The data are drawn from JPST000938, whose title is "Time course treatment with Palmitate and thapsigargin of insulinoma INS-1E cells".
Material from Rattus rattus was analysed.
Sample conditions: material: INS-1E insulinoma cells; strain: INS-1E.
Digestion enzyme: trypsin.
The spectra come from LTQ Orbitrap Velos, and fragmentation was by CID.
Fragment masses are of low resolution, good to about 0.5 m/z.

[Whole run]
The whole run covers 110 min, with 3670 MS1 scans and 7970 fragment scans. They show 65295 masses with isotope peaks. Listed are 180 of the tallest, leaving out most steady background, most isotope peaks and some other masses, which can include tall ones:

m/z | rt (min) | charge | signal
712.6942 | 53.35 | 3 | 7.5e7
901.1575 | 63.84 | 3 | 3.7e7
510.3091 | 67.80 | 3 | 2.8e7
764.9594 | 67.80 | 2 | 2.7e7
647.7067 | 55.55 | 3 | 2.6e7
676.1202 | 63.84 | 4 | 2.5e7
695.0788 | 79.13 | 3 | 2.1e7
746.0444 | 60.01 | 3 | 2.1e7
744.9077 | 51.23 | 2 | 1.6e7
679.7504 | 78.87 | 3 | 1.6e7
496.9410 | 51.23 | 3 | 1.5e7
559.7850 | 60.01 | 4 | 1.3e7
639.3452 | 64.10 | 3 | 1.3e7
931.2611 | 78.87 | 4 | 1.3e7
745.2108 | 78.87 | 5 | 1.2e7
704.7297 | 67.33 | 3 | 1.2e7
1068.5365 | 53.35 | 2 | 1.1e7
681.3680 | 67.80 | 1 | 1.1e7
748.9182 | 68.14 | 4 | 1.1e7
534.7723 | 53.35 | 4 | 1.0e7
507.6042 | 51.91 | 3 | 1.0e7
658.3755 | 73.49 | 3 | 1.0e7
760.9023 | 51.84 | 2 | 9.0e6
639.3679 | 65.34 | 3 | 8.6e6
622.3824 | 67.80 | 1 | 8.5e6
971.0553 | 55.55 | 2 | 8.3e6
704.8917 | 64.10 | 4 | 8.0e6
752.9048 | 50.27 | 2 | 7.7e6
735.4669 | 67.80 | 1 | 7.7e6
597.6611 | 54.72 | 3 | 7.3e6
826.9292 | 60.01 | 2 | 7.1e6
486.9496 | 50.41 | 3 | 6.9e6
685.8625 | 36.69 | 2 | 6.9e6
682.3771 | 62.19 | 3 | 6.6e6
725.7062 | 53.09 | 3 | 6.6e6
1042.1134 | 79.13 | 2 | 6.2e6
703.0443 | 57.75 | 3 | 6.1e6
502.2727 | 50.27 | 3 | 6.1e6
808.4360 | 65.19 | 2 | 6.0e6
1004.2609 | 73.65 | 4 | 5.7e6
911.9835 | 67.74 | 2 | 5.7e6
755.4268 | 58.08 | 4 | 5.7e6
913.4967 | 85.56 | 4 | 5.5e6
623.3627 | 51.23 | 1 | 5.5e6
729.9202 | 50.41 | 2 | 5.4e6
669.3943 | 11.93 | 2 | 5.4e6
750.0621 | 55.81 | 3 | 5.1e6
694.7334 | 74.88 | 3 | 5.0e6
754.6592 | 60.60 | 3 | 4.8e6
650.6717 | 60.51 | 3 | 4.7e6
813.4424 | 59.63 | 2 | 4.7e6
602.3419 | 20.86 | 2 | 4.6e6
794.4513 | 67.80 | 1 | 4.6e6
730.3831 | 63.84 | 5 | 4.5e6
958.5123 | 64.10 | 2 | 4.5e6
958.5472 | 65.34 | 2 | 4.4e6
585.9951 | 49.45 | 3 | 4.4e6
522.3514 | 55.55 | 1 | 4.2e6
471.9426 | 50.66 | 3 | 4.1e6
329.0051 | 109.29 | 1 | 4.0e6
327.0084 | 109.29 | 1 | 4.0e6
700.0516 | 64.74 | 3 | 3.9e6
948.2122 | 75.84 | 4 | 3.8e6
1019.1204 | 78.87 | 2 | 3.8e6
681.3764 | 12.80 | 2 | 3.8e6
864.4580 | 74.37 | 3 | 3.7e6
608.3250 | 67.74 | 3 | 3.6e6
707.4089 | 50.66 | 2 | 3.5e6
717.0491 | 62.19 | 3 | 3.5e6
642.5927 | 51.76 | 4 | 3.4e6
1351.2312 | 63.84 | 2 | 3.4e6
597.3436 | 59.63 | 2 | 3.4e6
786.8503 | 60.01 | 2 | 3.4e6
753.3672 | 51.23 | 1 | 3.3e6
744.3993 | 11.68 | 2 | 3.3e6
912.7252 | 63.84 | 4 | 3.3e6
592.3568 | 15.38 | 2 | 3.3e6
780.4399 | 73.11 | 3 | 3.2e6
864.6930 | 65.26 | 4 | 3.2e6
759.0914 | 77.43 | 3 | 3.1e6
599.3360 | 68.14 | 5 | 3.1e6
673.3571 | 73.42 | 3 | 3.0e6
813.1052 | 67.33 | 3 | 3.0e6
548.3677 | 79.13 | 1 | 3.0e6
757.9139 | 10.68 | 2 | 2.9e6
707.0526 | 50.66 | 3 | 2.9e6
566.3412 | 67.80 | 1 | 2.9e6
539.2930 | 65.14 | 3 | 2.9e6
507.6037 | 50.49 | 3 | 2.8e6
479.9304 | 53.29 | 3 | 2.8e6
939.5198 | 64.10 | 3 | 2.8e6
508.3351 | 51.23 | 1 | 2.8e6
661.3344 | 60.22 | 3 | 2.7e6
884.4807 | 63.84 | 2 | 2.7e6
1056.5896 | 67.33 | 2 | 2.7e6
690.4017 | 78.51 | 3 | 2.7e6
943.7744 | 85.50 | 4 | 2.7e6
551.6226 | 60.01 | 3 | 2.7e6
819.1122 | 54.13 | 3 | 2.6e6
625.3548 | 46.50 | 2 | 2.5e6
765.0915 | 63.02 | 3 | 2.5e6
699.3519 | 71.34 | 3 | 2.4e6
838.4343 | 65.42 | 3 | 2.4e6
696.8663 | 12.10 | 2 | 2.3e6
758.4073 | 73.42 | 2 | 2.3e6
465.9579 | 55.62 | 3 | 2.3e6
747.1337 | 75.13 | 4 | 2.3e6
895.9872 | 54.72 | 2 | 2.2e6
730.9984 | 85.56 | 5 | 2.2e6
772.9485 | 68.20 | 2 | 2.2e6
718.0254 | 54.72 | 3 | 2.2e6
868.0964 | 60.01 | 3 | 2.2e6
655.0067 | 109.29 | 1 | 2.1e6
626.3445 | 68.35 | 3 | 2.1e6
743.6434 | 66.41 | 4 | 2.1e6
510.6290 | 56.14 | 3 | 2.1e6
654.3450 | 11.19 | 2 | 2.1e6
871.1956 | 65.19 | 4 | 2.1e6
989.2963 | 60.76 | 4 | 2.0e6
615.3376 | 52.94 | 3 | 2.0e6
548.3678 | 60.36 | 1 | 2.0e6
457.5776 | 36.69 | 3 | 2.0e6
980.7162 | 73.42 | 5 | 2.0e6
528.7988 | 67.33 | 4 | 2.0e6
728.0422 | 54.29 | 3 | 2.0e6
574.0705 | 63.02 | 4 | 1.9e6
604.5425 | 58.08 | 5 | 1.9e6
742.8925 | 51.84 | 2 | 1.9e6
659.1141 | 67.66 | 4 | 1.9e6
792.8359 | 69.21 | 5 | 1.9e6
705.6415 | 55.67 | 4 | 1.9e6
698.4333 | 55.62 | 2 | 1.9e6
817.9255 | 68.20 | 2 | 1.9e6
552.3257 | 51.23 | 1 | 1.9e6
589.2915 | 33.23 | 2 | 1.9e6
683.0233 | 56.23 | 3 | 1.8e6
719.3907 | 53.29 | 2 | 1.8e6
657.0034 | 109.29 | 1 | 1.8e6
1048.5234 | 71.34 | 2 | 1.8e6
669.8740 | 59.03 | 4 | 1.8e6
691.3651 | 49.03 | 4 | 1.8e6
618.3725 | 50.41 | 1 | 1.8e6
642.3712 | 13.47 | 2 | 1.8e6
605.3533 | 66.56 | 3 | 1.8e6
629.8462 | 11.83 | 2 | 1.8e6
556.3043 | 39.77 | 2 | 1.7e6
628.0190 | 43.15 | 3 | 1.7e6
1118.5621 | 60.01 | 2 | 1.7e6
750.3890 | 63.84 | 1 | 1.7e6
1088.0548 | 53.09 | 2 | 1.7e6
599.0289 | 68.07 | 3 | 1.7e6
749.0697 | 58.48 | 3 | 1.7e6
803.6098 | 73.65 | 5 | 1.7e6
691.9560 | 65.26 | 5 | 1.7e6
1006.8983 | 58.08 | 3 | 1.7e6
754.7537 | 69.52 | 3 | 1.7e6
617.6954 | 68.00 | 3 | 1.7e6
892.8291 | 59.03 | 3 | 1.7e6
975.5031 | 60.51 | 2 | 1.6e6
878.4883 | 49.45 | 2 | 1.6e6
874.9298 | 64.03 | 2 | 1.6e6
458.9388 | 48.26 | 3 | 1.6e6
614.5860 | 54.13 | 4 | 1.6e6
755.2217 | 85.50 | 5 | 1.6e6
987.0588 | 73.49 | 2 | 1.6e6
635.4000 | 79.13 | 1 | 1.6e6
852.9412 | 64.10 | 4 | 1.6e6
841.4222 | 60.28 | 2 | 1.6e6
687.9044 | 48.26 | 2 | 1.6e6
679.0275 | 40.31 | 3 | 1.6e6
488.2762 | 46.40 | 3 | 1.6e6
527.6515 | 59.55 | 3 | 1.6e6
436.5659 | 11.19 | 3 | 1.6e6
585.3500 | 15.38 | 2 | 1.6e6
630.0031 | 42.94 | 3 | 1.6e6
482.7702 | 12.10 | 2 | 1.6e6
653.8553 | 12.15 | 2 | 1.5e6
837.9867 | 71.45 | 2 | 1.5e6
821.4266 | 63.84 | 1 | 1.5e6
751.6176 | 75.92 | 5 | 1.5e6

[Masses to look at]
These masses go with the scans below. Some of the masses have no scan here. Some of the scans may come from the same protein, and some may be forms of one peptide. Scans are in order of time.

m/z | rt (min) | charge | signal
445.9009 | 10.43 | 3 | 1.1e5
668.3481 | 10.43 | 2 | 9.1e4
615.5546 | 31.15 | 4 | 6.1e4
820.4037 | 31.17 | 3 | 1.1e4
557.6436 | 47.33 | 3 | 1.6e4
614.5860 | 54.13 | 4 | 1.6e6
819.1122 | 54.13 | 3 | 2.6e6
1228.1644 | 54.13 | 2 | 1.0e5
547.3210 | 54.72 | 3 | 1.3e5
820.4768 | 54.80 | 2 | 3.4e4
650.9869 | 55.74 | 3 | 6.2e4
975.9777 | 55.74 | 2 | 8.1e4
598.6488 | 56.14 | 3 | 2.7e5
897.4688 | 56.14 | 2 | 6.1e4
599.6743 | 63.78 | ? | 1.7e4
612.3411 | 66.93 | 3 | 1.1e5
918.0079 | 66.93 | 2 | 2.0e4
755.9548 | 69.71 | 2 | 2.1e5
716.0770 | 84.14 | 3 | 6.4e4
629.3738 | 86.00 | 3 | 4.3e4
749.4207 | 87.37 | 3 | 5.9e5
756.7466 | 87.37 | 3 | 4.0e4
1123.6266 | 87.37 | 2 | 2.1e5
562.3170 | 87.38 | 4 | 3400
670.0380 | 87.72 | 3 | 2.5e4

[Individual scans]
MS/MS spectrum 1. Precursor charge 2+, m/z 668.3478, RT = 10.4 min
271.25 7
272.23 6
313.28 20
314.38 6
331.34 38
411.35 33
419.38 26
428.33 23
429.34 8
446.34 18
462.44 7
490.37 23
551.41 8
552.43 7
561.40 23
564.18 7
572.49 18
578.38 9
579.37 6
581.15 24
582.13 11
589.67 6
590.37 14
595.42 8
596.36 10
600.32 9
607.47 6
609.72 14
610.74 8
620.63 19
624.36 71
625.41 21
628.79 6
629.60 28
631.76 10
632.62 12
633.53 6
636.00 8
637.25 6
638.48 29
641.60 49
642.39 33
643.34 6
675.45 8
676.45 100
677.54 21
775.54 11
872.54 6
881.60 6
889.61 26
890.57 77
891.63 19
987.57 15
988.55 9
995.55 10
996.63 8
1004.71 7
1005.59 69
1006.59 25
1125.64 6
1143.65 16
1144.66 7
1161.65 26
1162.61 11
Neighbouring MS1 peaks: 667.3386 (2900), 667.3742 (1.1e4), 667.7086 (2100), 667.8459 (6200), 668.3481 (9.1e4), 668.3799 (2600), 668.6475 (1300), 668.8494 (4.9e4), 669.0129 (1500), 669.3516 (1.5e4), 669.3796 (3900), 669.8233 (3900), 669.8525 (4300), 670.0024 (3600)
What each peak is:
313.28,y2-H2O
331.34,y2
419.38,b1
428.33,y3-H2O
446.34,y3
462.44,a2
490.37,b2
561.40,y4 or b3
676.45,b4
677.54,b4 M+1
775.54,b5 or y6
872.54,b6-H2O
890.57,b6
891.63,b6 M+1
987.57,b7-H2O
1005.59,b7
1006.59,b7 M+1
1143.65,b8-H2O
1161.65,b8
1162.61,b8 M+1
Peptide matches:
  (+304.21)-NAADVDDRR 99%

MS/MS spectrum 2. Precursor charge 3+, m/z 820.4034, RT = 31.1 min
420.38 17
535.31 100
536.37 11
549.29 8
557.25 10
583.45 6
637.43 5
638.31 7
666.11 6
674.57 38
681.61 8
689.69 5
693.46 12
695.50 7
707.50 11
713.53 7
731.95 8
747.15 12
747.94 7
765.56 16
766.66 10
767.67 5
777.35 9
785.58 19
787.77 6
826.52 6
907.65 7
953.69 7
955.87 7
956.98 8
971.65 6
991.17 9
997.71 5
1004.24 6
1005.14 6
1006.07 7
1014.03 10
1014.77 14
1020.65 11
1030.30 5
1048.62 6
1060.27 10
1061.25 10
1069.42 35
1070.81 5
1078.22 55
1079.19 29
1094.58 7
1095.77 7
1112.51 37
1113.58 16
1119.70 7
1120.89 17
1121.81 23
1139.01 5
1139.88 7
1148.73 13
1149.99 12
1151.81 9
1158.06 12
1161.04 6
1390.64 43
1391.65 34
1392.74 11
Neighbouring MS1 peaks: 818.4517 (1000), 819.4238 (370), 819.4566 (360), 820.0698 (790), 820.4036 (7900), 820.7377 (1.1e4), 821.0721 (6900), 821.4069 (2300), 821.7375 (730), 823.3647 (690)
What each peak is:
420.38,b1
535.31,y8²⁺
549.29,b2
557.25,b6²⁺
638.31,b7²⁺
674.57,y10²⁺
785.58,y5
997.71,b5
1005.14,b15²⁺
1020.65,y15²⁺
1069.42,y8
1094.58,b6-H2O
1112.51,b6
1113.58,b6 M+1
1390.64,b8
1391.65,b8 M+1
Peptide matches:
  (+304.21)-DEYREDYDAGRGGYGK(+304.21) 99%

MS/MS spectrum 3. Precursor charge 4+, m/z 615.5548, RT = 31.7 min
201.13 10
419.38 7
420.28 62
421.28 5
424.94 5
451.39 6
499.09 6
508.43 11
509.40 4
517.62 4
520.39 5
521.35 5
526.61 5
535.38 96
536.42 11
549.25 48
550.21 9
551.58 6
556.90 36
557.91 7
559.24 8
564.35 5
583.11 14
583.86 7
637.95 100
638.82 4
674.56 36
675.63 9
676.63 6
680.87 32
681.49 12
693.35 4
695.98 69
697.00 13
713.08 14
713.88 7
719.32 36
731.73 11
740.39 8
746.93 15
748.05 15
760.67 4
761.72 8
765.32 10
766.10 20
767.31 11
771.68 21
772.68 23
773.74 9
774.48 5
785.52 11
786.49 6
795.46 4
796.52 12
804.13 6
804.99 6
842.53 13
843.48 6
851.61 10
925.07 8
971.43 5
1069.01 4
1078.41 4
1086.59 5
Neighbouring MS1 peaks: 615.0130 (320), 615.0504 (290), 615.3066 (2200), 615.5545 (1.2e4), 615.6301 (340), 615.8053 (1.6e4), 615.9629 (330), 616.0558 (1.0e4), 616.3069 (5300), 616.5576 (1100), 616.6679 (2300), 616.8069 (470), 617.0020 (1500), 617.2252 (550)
The same neutral mass as scan 2, at another charge. Recurring here: scan 2's b1, b2, b6²⁺, y5, y8²⁺ and y10²⁺.
What each peak is:
420.28,b1
421.28,b1 M+1
451.39,y1
508.43,y2
509.40,y2 M+1
521.35,a2
535.38,y8²⁺
549.25,b2
550.21,b2 M+1
556.90,b6²⁺
637.95,y14³⁺
674.56,y10²⁺
680.87,y15³⁺
695.98,b8²⁺
731.73,b9²⁺ or y11²⁺
785.52,y5
786.49,y5 M+1
796.52,y12²⁺
851.61,b4-NH3
Peptide matches:
  (+304.21)-DEYREDYDAGRGGYGK(+304.21) 99%

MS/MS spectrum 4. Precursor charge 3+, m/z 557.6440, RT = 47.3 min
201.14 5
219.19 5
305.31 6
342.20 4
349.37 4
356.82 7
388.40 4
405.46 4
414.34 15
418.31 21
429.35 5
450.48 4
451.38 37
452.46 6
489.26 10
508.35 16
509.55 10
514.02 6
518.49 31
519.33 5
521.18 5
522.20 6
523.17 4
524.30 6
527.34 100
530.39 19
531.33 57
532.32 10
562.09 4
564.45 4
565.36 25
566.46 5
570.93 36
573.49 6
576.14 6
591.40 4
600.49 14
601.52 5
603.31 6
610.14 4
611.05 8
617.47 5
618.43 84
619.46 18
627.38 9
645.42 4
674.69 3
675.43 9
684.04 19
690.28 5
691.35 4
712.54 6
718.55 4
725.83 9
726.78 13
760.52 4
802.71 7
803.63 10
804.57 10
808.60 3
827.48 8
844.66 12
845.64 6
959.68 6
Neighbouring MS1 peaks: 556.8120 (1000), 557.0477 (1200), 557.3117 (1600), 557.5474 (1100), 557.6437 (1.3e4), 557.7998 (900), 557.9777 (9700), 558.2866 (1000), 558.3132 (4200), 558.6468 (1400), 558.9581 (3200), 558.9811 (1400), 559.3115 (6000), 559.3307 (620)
What each peak is:
414.34,y4²⁺
418.31,b1
451.38,y1
452.46,y1 M+1
518.49,y6-H2O²⁺
527.34,y6²⁺
531.33,b2
532.32,b2 M+1
565.36,y2
566.46,y2 M+1
570.93,y7²⁺
600.49,b3-H2O
601.52,b3-H2O M+1
618.43,b3
619.46,b3 M+1
627.38,y8²⁺
712.54,y3
827.48,y4
844.66,b5
845.64,b5 M+1
959.68,b6
Peptide matches:
  (+304.21)-LLSPEDM(+15.99)NK(+304.21) 99%

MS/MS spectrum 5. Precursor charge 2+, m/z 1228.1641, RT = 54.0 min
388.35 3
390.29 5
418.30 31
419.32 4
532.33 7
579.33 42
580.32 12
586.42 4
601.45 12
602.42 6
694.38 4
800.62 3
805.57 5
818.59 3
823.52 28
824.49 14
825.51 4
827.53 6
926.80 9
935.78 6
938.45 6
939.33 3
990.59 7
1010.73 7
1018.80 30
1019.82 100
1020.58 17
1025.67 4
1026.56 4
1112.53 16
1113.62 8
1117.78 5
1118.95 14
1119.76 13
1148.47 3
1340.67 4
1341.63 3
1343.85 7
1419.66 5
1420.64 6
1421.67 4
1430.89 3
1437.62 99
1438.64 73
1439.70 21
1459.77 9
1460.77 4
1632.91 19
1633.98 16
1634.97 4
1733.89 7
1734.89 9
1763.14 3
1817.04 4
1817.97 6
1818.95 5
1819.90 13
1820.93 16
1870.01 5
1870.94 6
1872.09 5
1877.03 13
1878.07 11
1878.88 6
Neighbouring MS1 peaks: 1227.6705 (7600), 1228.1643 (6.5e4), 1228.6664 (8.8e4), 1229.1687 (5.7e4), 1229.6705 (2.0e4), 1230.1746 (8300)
What each peak is:
390.29,a1
418.30,b1
419.32,b1 M+1
579.33,y4
580.32,y4 M+1
586.42,b3
694.38,y5
823.52,y6
824.49,y6 M+1
938.45,y7
939.33,y7 M+1
1018.80,b4
1019.82,y15²⁺
1112.53,y9
1113.62,y9 M+1
1340.67,y11
1341.63,y11 M+1
1343.85,b7
1419.66,y12-H2O
1420.64,y12-NH3
1421.67,y12-NH3 M+1
1430.89,b8
1437.62,y12
1438.64,y12 M+1
1632.91,b10
1633.98,b10 M+1
1870.01,y13
1870.94,y13 M+1
1877.03,b12
1878.07,b12 M+1
Peptide matches:
  (+304.21)-LPAK(+304.21)PEVSSDEDIQYR 99%

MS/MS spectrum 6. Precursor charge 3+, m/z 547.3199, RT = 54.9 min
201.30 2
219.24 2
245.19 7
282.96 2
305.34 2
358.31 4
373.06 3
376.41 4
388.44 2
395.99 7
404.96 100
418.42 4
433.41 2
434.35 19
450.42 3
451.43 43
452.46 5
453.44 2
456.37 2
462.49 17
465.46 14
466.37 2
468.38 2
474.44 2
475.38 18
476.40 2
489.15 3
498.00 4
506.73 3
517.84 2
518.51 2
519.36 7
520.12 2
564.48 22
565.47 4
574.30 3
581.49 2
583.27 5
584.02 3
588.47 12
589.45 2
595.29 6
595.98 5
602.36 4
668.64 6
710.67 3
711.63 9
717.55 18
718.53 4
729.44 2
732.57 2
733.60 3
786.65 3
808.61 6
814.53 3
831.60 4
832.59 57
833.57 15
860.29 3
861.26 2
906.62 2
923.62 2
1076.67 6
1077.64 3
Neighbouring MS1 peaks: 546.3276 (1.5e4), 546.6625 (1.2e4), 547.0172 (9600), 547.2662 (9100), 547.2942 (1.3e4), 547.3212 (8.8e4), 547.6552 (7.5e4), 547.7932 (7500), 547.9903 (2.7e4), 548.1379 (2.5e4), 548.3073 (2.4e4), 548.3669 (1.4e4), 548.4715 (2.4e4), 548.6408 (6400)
What each peak is:
376.41,b1
404.96,y4²⁺
433.41,y1-H2O
434.35,y1-NH3
451.43,y1
452.46,y1 M+1
462.49,y5²⁺
465.46,b6²⁺
475.38,b2
476.40,b2 M+1
564.48,y2
565.47,y2 M+1
588.47,b3
589.45,b3 M+1
711.63,y3
717.55,b4
718.53,b4 M+1
808.61,y4
814.53,b5-H2O
832.59,b5
833.57,b5 M+1
906.62,y5-NH3
923.62,y5
1076.67,b7
1077.64,b7 M+1
Peptide matches:
  (+304.21)-AVLEDPM(+15.99)LK(+304.21) 99%

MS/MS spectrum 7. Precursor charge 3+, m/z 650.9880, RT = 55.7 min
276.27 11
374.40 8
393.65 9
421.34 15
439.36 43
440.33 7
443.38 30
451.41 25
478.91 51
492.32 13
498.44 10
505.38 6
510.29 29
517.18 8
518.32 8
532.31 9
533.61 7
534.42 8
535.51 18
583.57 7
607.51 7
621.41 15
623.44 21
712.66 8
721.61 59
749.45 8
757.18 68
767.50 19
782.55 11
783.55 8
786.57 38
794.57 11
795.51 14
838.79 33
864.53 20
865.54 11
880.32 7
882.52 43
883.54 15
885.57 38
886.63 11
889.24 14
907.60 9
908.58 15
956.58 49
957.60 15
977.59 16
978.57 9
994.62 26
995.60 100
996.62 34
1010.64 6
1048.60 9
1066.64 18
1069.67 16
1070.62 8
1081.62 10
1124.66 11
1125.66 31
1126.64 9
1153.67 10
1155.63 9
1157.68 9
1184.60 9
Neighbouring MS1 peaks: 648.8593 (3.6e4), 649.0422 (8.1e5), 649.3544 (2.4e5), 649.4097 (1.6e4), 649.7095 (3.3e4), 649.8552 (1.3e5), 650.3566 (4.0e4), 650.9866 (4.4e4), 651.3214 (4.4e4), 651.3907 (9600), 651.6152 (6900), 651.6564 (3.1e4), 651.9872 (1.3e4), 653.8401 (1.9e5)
What each peak is:
276.27,y2
421.34,y3-H2O
439.36,y3
440.33,y3 M+1
443.38,b5²⁺
478.91,b6²⁺
492.32,y4-H2O
498.44,y8²⁺
510.29,y4
535.51,b7²⁺
583.57,y10²⁺
621.41,y5-H2O
623.44,b3
712.66,b10-H2O²⁺
721.61,b10²⁺
749.45,y6-H2O
757.18,b11²⁺
767.50,y6
786.57,b4
838.79,b12²⁺
864.53,y7-H2O
865.54,y7-H2O M+1
880.32,b13-H2O²⁺
882.52,y7
883.54,y7 M+1
885.57,b5
886.63,b5 M+1
889.24,b13²⁺
956.58,b6
957.60,b6 M+1
977.59,y8-H2O
978.57,y8-H2O M+1
995.60,y8
996.62,y8 M+1
1048.60,y9-H2O
1066.64,y9
1069.67,b7
1070.62,b7 M+1
1184.60,b8
Peptide matches:
  (+304.21)-TGC(+57.02)YVALDQEAYTR 99%

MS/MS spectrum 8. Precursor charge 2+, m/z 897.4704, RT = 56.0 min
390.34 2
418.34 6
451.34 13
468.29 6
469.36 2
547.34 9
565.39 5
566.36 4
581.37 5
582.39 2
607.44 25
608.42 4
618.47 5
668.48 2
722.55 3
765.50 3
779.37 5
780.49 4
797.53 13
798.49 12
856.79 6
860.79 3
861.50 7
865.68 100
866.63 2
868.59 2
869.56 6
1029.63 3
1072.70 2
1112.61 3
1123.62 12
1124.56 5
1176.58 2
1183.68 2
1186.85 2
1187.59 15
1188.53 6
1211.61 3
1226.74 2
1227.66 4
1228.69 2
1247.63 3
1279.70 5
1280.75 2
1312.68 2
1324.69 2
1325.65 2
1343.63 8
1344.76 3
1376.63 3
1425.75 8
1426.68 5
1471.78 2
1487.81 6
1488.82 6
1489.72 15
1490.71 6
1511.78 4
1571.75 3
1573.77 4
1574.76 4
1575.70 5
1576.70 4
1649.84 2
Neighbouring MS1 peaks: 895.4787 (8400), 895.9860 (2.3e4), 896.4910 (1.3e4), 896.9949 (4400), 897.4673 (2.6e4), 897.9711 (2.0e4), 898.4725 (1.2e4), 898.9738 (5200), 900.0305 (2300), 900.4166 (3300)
What each peak is:
390.34,a1
418.34,b1
451.34,y1
547.34,b2
607.44,y3
608.42,y3 M+1
618.47,b3
722.55,y4
765.50,b4
869.56,y5
1029.63,y6
1176.58,y7
1187.59,b7
1188.53,b7 M+1
1247.63,y8
1325.65,b9-H2O
1343.63,b9
1344.76,b9 M+1
1376.63,y9
Peptide matches:
  (+304.21)-LEAM(+15.99)C(+57.02)FDGVK(+304.21) 99%

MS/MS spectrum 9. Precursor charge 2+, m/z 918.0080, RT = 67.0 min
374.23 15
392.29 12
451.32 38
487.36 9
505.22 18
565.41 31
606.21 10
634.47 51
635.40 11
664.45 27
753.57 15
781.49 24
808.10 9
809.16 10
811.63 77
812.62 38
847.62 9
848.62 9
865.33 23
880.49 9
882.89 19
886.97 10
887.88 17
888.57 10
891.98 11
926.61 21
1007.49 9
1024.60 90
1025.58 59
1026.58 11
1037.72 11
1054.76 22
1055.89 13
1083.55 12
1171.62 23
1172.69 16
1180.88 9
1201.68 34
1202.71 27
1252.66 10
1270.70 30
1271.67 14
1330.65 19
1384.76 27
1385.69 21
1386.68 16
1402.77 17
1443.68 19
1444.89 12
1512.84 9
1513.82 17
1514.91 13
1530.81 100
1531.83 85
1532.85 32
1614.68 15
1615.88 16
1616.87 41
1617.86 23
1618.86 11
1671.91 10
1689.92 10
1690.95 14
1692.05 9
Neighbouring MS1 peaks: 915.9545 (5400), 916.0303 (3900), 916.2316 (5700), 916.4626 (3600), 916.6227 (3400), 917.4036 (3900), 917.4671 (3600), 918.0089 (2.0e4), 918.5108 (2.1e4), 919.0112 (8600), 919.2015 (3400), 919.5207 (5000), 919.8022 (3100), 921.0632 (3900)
What each peak is:
392.29,b1
451.32,y1
487.36,b2-H2O
505.22,b2
565.41,y2
634.47,b3
635.40,b3 M+1
664.45,y3
753.57,a4
781.49,b4
811.63,y4
812.62,y4 M+1
926.61,y5
1007.49,b6-NH3
1024.60,b6
1025.58,b6 M+1
1054.76,y6
1055.89,y6 M+1
1171.62,b7
1172.69,b7 M+1
1201.68,y7
1202.71,y7 M+1
1252.66,b8-H2O
1270.70,b8
1271.67,b8 M+1
1330.65,y8
1384.76,b9
1385.69,b9 M+1
1443.68,y9
Peptide matches:
  (+304.21)-SLEFQDFVNK(+304.21) 99%

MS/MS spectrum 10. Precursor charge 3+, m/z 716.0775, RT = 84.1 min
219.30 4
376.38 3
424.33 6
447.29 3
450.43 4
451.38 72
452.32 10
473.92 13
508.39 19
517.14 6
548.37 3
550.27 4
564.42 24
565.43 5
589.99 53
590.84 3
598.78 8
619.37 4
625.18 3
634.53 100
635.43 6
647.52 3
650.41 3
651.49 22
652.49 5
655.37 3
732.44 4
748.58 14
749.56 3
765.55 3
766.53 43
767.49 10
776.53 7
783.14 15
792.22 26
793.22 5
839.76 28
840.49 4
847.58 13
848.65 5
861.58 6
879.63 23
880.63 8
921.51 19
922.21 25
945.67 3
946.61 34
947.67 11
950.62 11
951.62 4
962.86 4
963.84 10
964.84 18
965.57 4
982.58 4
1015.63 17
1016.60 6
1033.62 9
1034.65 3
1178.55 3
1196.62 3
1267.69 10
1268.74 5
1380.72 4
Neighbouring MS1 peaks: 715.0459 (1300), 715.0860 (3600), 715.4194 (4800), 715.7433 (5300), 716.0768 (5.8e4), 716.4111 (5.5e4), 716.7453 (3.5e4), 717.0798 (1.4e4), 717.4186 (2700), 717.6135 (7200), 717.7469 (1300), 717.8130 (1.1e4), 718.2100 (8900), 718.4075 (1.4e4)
What each peak is:
376.38,b1
447.29,b2
451.38,y1
452.32,y1 M+1
473.92,b7²⁺
508.39,b8-H2O²⁺
548.37,y7-H2O²⁺
564.42,y2
565.43,y2 M+1
589.99,b9-H2O²⁺
598.78,b9²⁺
634.53,b10²⁺
647.52,b4
650.41,y9²⁺
651.49,y3
652.49,y3 M+1
748.58,b12²⁺ or y4-H2O
766.53,y4
767.49,y4 M+1
776.53,b5
783.14,b13-H2O²⁺
792.22,b13²⁺
839.76,b14-H2O²⁺
847.58,b6
861.58,y5-H2O
879.63,y5
880.63,y5 M+1
946.61,b7
947.67,b7 M+1
950.62,y6
951.62,y6 M+1
1015.63,b8-H2O
1016.60,b8-H2O M+1
1033.62,b8
1034.65,b8 M+1
1196.62,b9
1267.69,b10
1268.74,b10 M+1
1380.72,b11
Peptide matches:
  (+304.21)-AASLEAVSYAIDSLK(+304.21) 99%

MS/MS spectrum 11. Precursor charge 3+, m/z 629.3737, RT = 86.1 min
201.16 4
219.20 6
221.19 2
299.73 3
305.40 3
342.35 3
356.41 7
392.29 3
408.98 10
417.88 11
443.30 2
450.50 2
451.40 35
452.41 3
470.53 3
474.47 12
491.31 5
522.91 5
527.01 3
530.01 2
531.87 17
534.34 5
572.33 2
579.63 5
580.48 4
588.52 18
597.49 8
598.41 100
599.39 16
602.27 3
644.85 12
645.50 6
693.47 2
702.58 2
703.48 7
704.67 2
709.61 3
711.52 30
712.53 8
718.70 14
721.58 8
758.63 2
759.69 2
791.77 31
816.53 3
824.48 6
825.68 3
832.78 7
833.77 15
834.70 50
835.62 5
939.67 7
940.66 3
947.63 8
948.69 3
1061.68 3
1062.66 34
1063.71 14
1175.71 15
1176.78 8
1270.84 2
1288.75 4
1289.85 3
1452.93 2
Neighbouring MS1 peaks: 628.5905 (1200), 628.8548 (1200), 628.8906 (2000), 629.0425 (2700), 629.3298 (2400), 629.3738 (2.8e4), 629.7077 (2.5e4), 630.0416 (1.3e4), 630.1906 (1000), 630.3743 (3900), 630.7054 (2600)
What each peak is:
299.73,y2²⁺
356.41,y3²⁺
392.29,b1
408.98,b5-H2O²⁺
417.88,b5²⁺
451.40,y1
452.41,y1 M+1
470.53,y5²⁺
474.47,b6²⁺
491.31,b2
522.91,b7-H2O²⁺
527.01,y6²⁺
531.87,b7²⁺
588.52,b8²⁺
598.41,y2
599.39,y2 M+1
644.85,b9²⁺
703.48,b4-H2O
704.67,b4-H2O M+1
709.61,b10-H2O²⁺
711.52,y3
712.53,y3 M+1
718.70,b10²⁺
721.58,b4
816.53,b5-H2O
824.48,y4
825.68,y4 M+1
834.70,b5
835.62,b5 M+1
939.67,y5
940.66,y5 M+1
947.63,b6
948.69,b6 M+1
1062.66,b7
1063.71,b7 M+1
1175.71,b8
1176.78,b8 M+1
1270.84,b9-H2O
1288.75,b9
1289.85,b9 M+1
Peptide matches:
  (+304.21)-SVETLLDLIM(+15.99)K(+304.21) 99%

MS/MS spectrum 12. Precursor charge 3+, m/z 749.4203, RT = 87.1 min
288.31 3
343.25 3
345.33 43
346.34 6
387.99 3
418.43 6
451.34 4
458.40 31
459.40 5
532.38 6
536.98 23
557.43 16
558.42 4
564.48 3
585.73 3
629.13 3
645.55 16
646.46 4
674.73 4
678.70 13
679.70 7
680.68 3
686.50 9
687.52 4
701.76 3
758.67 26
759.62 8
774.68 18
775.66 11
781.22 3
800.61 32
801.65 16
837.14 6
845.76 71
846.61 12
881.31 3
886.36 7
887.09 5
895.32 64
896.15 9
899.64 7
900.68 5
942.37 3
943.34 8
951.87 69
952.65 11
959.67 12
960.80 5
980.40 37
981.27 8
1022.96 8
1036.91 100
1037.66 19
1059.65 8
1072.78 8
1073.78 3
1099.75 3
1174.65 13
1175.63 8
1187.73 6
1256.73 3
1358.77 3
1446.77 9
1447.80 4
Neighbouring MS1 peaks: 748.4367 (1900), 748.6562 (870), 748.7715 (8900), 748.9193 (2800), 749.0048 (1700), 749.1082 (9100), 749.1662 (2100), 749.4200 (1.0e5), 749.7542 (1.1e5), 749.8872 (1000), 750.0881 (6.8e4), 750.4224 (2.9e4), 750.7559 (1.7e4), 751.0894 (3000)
What each peak is:
288.31,y2
345.33,y3
418.43,b1
458.40,y4
459.40,y4 M+1
532.38,b2
536.98,b7²⁺
557.43,y5
558.42,y5 M+1
645.55,b3
646.46,b3 M+1
686.50,y6
687.52,y6 M+1
758.67,b4
759.62,b4 M+1
781.22,b11²⁺
800.61,y7
845.76,b12²⁺ or b5
895.32,b13²⁺
899.64,y8
900.68,y8 M+1
951.87,b14²⁺
959.67,b6
960.80,b6 M+1
980.40,b15²⁺
1036.91,b16²⁺
1059.65,y9
1072.78,b7
1073.78,b7 M+1
1174.65,y10
1175.63,y10 M+1
1187.73,b8
1446.77,b10
1447.80,b10 M+1
Peptide matches:
  (+304.21)-LNIISNLDC(+57.02)VNEVIGIR 99%

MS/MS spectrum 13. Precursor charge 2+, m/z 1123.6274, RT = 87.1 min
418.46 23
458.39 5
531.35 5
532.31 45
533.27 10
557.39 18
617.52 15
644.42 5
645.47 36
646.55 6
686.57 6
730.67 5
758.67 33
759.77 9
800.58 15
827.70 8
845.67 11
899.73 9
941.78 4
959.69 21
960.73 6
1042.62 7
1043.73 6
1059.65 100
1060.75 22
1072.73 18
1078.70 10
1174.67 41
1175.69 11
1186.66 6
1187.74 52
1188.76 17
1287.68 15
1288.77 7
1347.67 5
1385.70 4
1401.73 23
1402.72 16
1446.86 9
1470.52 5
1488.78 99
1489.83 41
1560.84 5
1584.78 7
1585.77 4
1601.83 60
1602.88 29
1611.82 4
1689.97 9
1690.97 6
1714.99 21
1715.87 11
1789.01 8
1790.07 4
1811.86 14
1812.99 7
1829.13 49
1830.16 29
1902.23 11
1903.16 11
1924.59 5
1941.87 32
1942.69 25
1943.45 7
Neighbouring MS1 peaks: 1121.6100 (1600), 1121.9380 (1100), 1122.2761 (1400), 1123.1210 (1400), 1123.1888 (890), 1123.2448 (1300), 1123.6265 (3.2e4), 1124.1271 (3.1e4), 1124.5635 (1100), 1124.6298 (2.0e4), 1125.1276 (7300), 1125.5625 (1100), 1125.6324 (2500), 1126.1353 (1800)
Same neutral mass as scan 12, in a different charge state and at about the same time. Recurring here: that scan's b10, y4, y5, y6, y7, y8, y9 and y10.
What each peak is:
418.46,b1
458.39,y4
532.31,b2
533.27,b2 M+1
557.39,y5
617.52,a3
644.42,y11²⁺
645.47,b3
646.55,b3 M+1
686.57,y6
730.67,a4
758.67,b4
759.77,b4 M+1
800.58,y7
827.70,b5-H2O
845.67,b5
899.73,y8
941.78,b6-H2O
959.69,b6
960.73,b6 M+1
1042.62,y9-NH3
1043.73,y9-NH3 M+1
1059.65,y9
1060.75,y9 M+1
1072.73,b7
1174.67,y10
1175.69,y10 M+1
1187.74,b8
1188.76,b8 M+1
1287.68,y11
1288.77,y11 M+1
1347.67,b9
1401.73,y12
1402.72,y12 M+1
1446.86,b10
1488.78,y13
1489.83,y13 M+1
1560.84,b11
1584.78,y14-NH3
1585.77,y14-NH3 M+1
1601.83,y14
1602.88,y14 M+1
1689.97,b12
1690.97,b12 M+1
1714.99,y15
1715.87,y15 M+1
1789.01,b13
1790.07,b13 M+1
1829.13,y16
1830.16,y16 M+1
1902.23,b14
1903.16,b14 M+1
Peptide matches:
  (+304.21)-LNIISNLDC(+57.02)VNEVIGIR 99%

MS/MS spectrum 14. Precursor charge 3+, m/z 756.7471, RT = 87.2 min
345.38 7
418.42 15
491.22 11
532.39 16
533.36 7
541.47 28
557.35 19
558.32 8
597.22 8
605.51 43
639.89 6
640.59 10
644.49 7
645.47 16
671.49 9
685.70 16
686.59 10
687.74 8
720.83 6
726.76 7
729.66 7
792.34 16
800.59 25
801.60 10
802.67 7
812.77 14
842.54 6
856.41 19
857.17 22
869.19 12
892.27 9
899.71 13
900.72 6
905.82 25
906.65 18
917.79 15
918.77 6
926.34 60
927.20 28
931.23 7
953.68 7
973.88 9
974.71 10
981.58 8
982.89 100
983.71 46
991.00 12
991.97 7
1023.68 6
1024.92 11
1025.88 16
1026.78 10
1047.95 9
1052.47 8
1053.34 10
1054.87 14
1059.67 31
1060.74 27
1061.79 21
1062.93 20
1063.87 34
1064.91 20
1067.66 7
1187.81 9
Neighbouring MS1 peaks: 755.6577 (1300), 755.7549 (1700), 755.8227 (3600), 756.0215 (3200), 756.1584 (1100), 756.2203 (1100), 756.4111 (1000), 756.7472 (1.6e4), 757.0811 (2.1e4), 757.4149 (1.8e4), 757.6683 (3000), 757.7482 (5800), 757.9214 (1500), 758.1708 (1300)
What each peak is: -
Peptide matches: unassigned

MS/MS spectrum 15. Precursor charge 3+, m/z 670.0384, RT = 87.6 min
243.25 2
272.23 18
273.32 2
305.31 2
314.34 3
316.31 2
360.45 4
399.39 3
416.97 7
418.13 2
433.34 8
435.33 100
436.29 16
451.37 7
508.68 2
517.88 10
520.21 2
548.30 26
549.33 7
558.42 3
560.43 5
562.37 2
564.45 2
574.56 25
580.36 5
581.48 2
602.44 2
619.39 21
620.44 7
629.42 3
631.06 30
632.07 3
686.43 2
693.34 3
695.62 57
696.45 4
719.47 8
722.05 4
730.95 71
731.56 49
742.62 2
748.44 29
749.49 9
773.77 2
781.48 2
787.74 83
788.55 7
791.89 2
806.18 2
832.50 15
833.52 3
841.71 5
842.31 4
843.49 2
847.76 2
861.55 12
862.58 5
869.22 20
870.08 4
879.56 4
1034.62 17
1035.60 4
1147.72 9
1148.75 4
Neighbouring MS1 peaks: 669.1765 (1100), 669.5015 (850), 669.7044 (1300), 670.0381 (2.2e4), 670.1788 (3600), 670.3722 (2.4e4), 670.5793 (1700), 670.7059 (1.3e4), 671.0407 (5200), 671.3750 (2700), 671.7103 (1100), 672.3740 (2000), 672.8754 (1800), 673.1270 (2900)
What each peak is:
272.23,y2
433.34,b1
435.33,y3
436.29,y3 M+1
517.88,b7²⁺
548.30,y4
549.33,y4 M+1
574.56,b8²⁺
602.44,y5-NH3
619.39,y5
631.06,b9²⁺
695.62,b10²⁺
719.47,b4
722.05,b11-H2O²⁺
730.95,b11²⁺
748.44,y6
749.49,y6 M+1
787.74,b12²⁺
832.50,b5
833.52,b5 M+1
861.55,y7
862.58,y7 M+1
869.22,b13²⁺
1034.62,b7
1035.60,b7 M+1
1147.72,b8
1148.75,b8 M+1
Peptide matches:
  (+304.21)-QSQAISDLLEAIYPR 99%

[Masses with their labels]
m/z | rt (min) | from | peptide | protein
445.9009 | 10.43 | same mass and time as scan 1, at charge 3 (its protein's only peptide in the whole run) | (+304.21)-NAADVDDRR | Clmn (rests on one peptide)
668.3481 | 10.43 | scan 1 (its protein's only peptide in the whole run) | (+304.21)-NAADVDDRR | Clmn (rests on one peptide)
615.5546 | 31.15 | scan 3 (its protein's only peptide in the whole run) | (+304.21)-DEYREDYDAGRGGYGK(+304.21) | Ncbp2 (rests on one peptide)
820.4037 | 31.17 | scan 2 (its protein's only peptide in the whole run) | (+304.21)-DEYREDYDAGRGGYGK(+304.21) | Ncbp2 (rests on one peptide)
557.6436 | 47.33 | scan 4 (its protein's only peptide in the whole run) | (+304.21)-LLSPEDM(+15.99)NK(+304.21) | Zfp618 (rests on one peptide)
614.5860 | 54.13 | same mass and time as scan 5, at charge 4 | (+304.21)-LPAK(+304.21)PEVSSDEDIQYR | Hadha
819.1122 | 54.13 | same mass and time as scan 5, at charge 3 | (+304.21)-LPAK(+304.21)PEVSSDEDIQYR | Hadha
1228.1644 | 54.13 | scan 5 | (+304.21)-LPAK(+304.21)PEVSSDEDIQYR | Hadha
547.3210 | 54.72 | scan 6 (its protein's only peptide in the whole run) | (+304.21)-AVLEDPM(+15.99)LK(+304.21) | Pik3c3 (rests on one peptide)
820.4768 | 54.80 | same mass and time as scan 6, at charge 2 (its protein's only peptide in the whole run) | (+304.21)-AVLEDPM(+15.99)LK(+304.21) | Pik3c3 (rests on one peptide)
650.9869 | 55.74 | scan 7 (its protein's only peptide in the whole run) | (+304.21)-TGC(+57.02)YVALDQEAYTR | Slc27a4 (rests on one peptide)
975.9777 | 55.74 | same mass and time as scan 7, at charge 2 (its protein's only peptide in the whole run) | (+304.21)-TGC(+57.02)YVALDQEAYTR | Slc27a4 (rests on one peptide)
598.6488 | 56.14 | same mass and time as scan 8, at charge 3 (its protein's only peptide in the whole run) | (+304.21)-LEAM(+15.99)C(+57.02)FDGVK(+304.21) | Eif1ax (rests on one peptide)
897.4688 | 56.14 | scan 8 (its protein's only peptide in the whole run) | (+304.21)-LEAM(+15.99)C(+57.02)FDGVK(+304.21) | Eif1ax (rests on one peptide)
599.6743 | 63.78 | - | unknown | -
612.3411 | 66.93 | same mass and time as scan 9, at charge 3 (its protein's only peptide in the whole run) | (+304.21)-SLEFQDFVNK(+304.21) | Map2k1 (rests on one peptide)
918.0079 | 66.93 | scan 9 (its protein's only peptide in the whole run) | (+304.21)-SLEFQDFVNK(+304.21) | Map2k1 (rests on one peptide)
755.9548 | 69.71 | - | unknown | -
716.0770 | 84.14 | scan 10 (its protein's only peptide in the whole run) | (+304.21)-AASLEAVSYAIDSLK(+304.21) | Mocs2 (rests on one peptide)
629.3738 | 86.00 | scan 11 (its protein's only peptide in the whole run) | (+304.21)-SVETLLDLIM(+15.99)K(+304.21) | Rab27b (rests on one peptide)
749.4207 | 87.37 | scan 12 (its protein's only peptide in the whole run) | (+304.21)-LNIISNLDC(+57.02)VNEVIGIR | Ppp2r1a (rests on one peptide)
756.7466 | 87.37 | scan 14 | unknown | -
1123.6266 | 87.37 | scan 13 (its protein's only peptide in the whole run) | (+304.21)-LNIISNLDC(+57.02)VNEVIGIR | Ppp2r1a (rests on one peptide)
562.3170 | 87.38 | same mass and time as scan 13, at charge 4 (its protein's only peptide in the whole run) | (+304.21)-LNIISNLDC(+57.02)VNEVIGIR | Ppp2r1a (rests on one peptide)
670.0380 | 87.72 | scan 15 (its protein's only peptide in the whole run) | (+304.21)-QSQAISDLLEAIYPR | Zfp800 (rests on one peptide)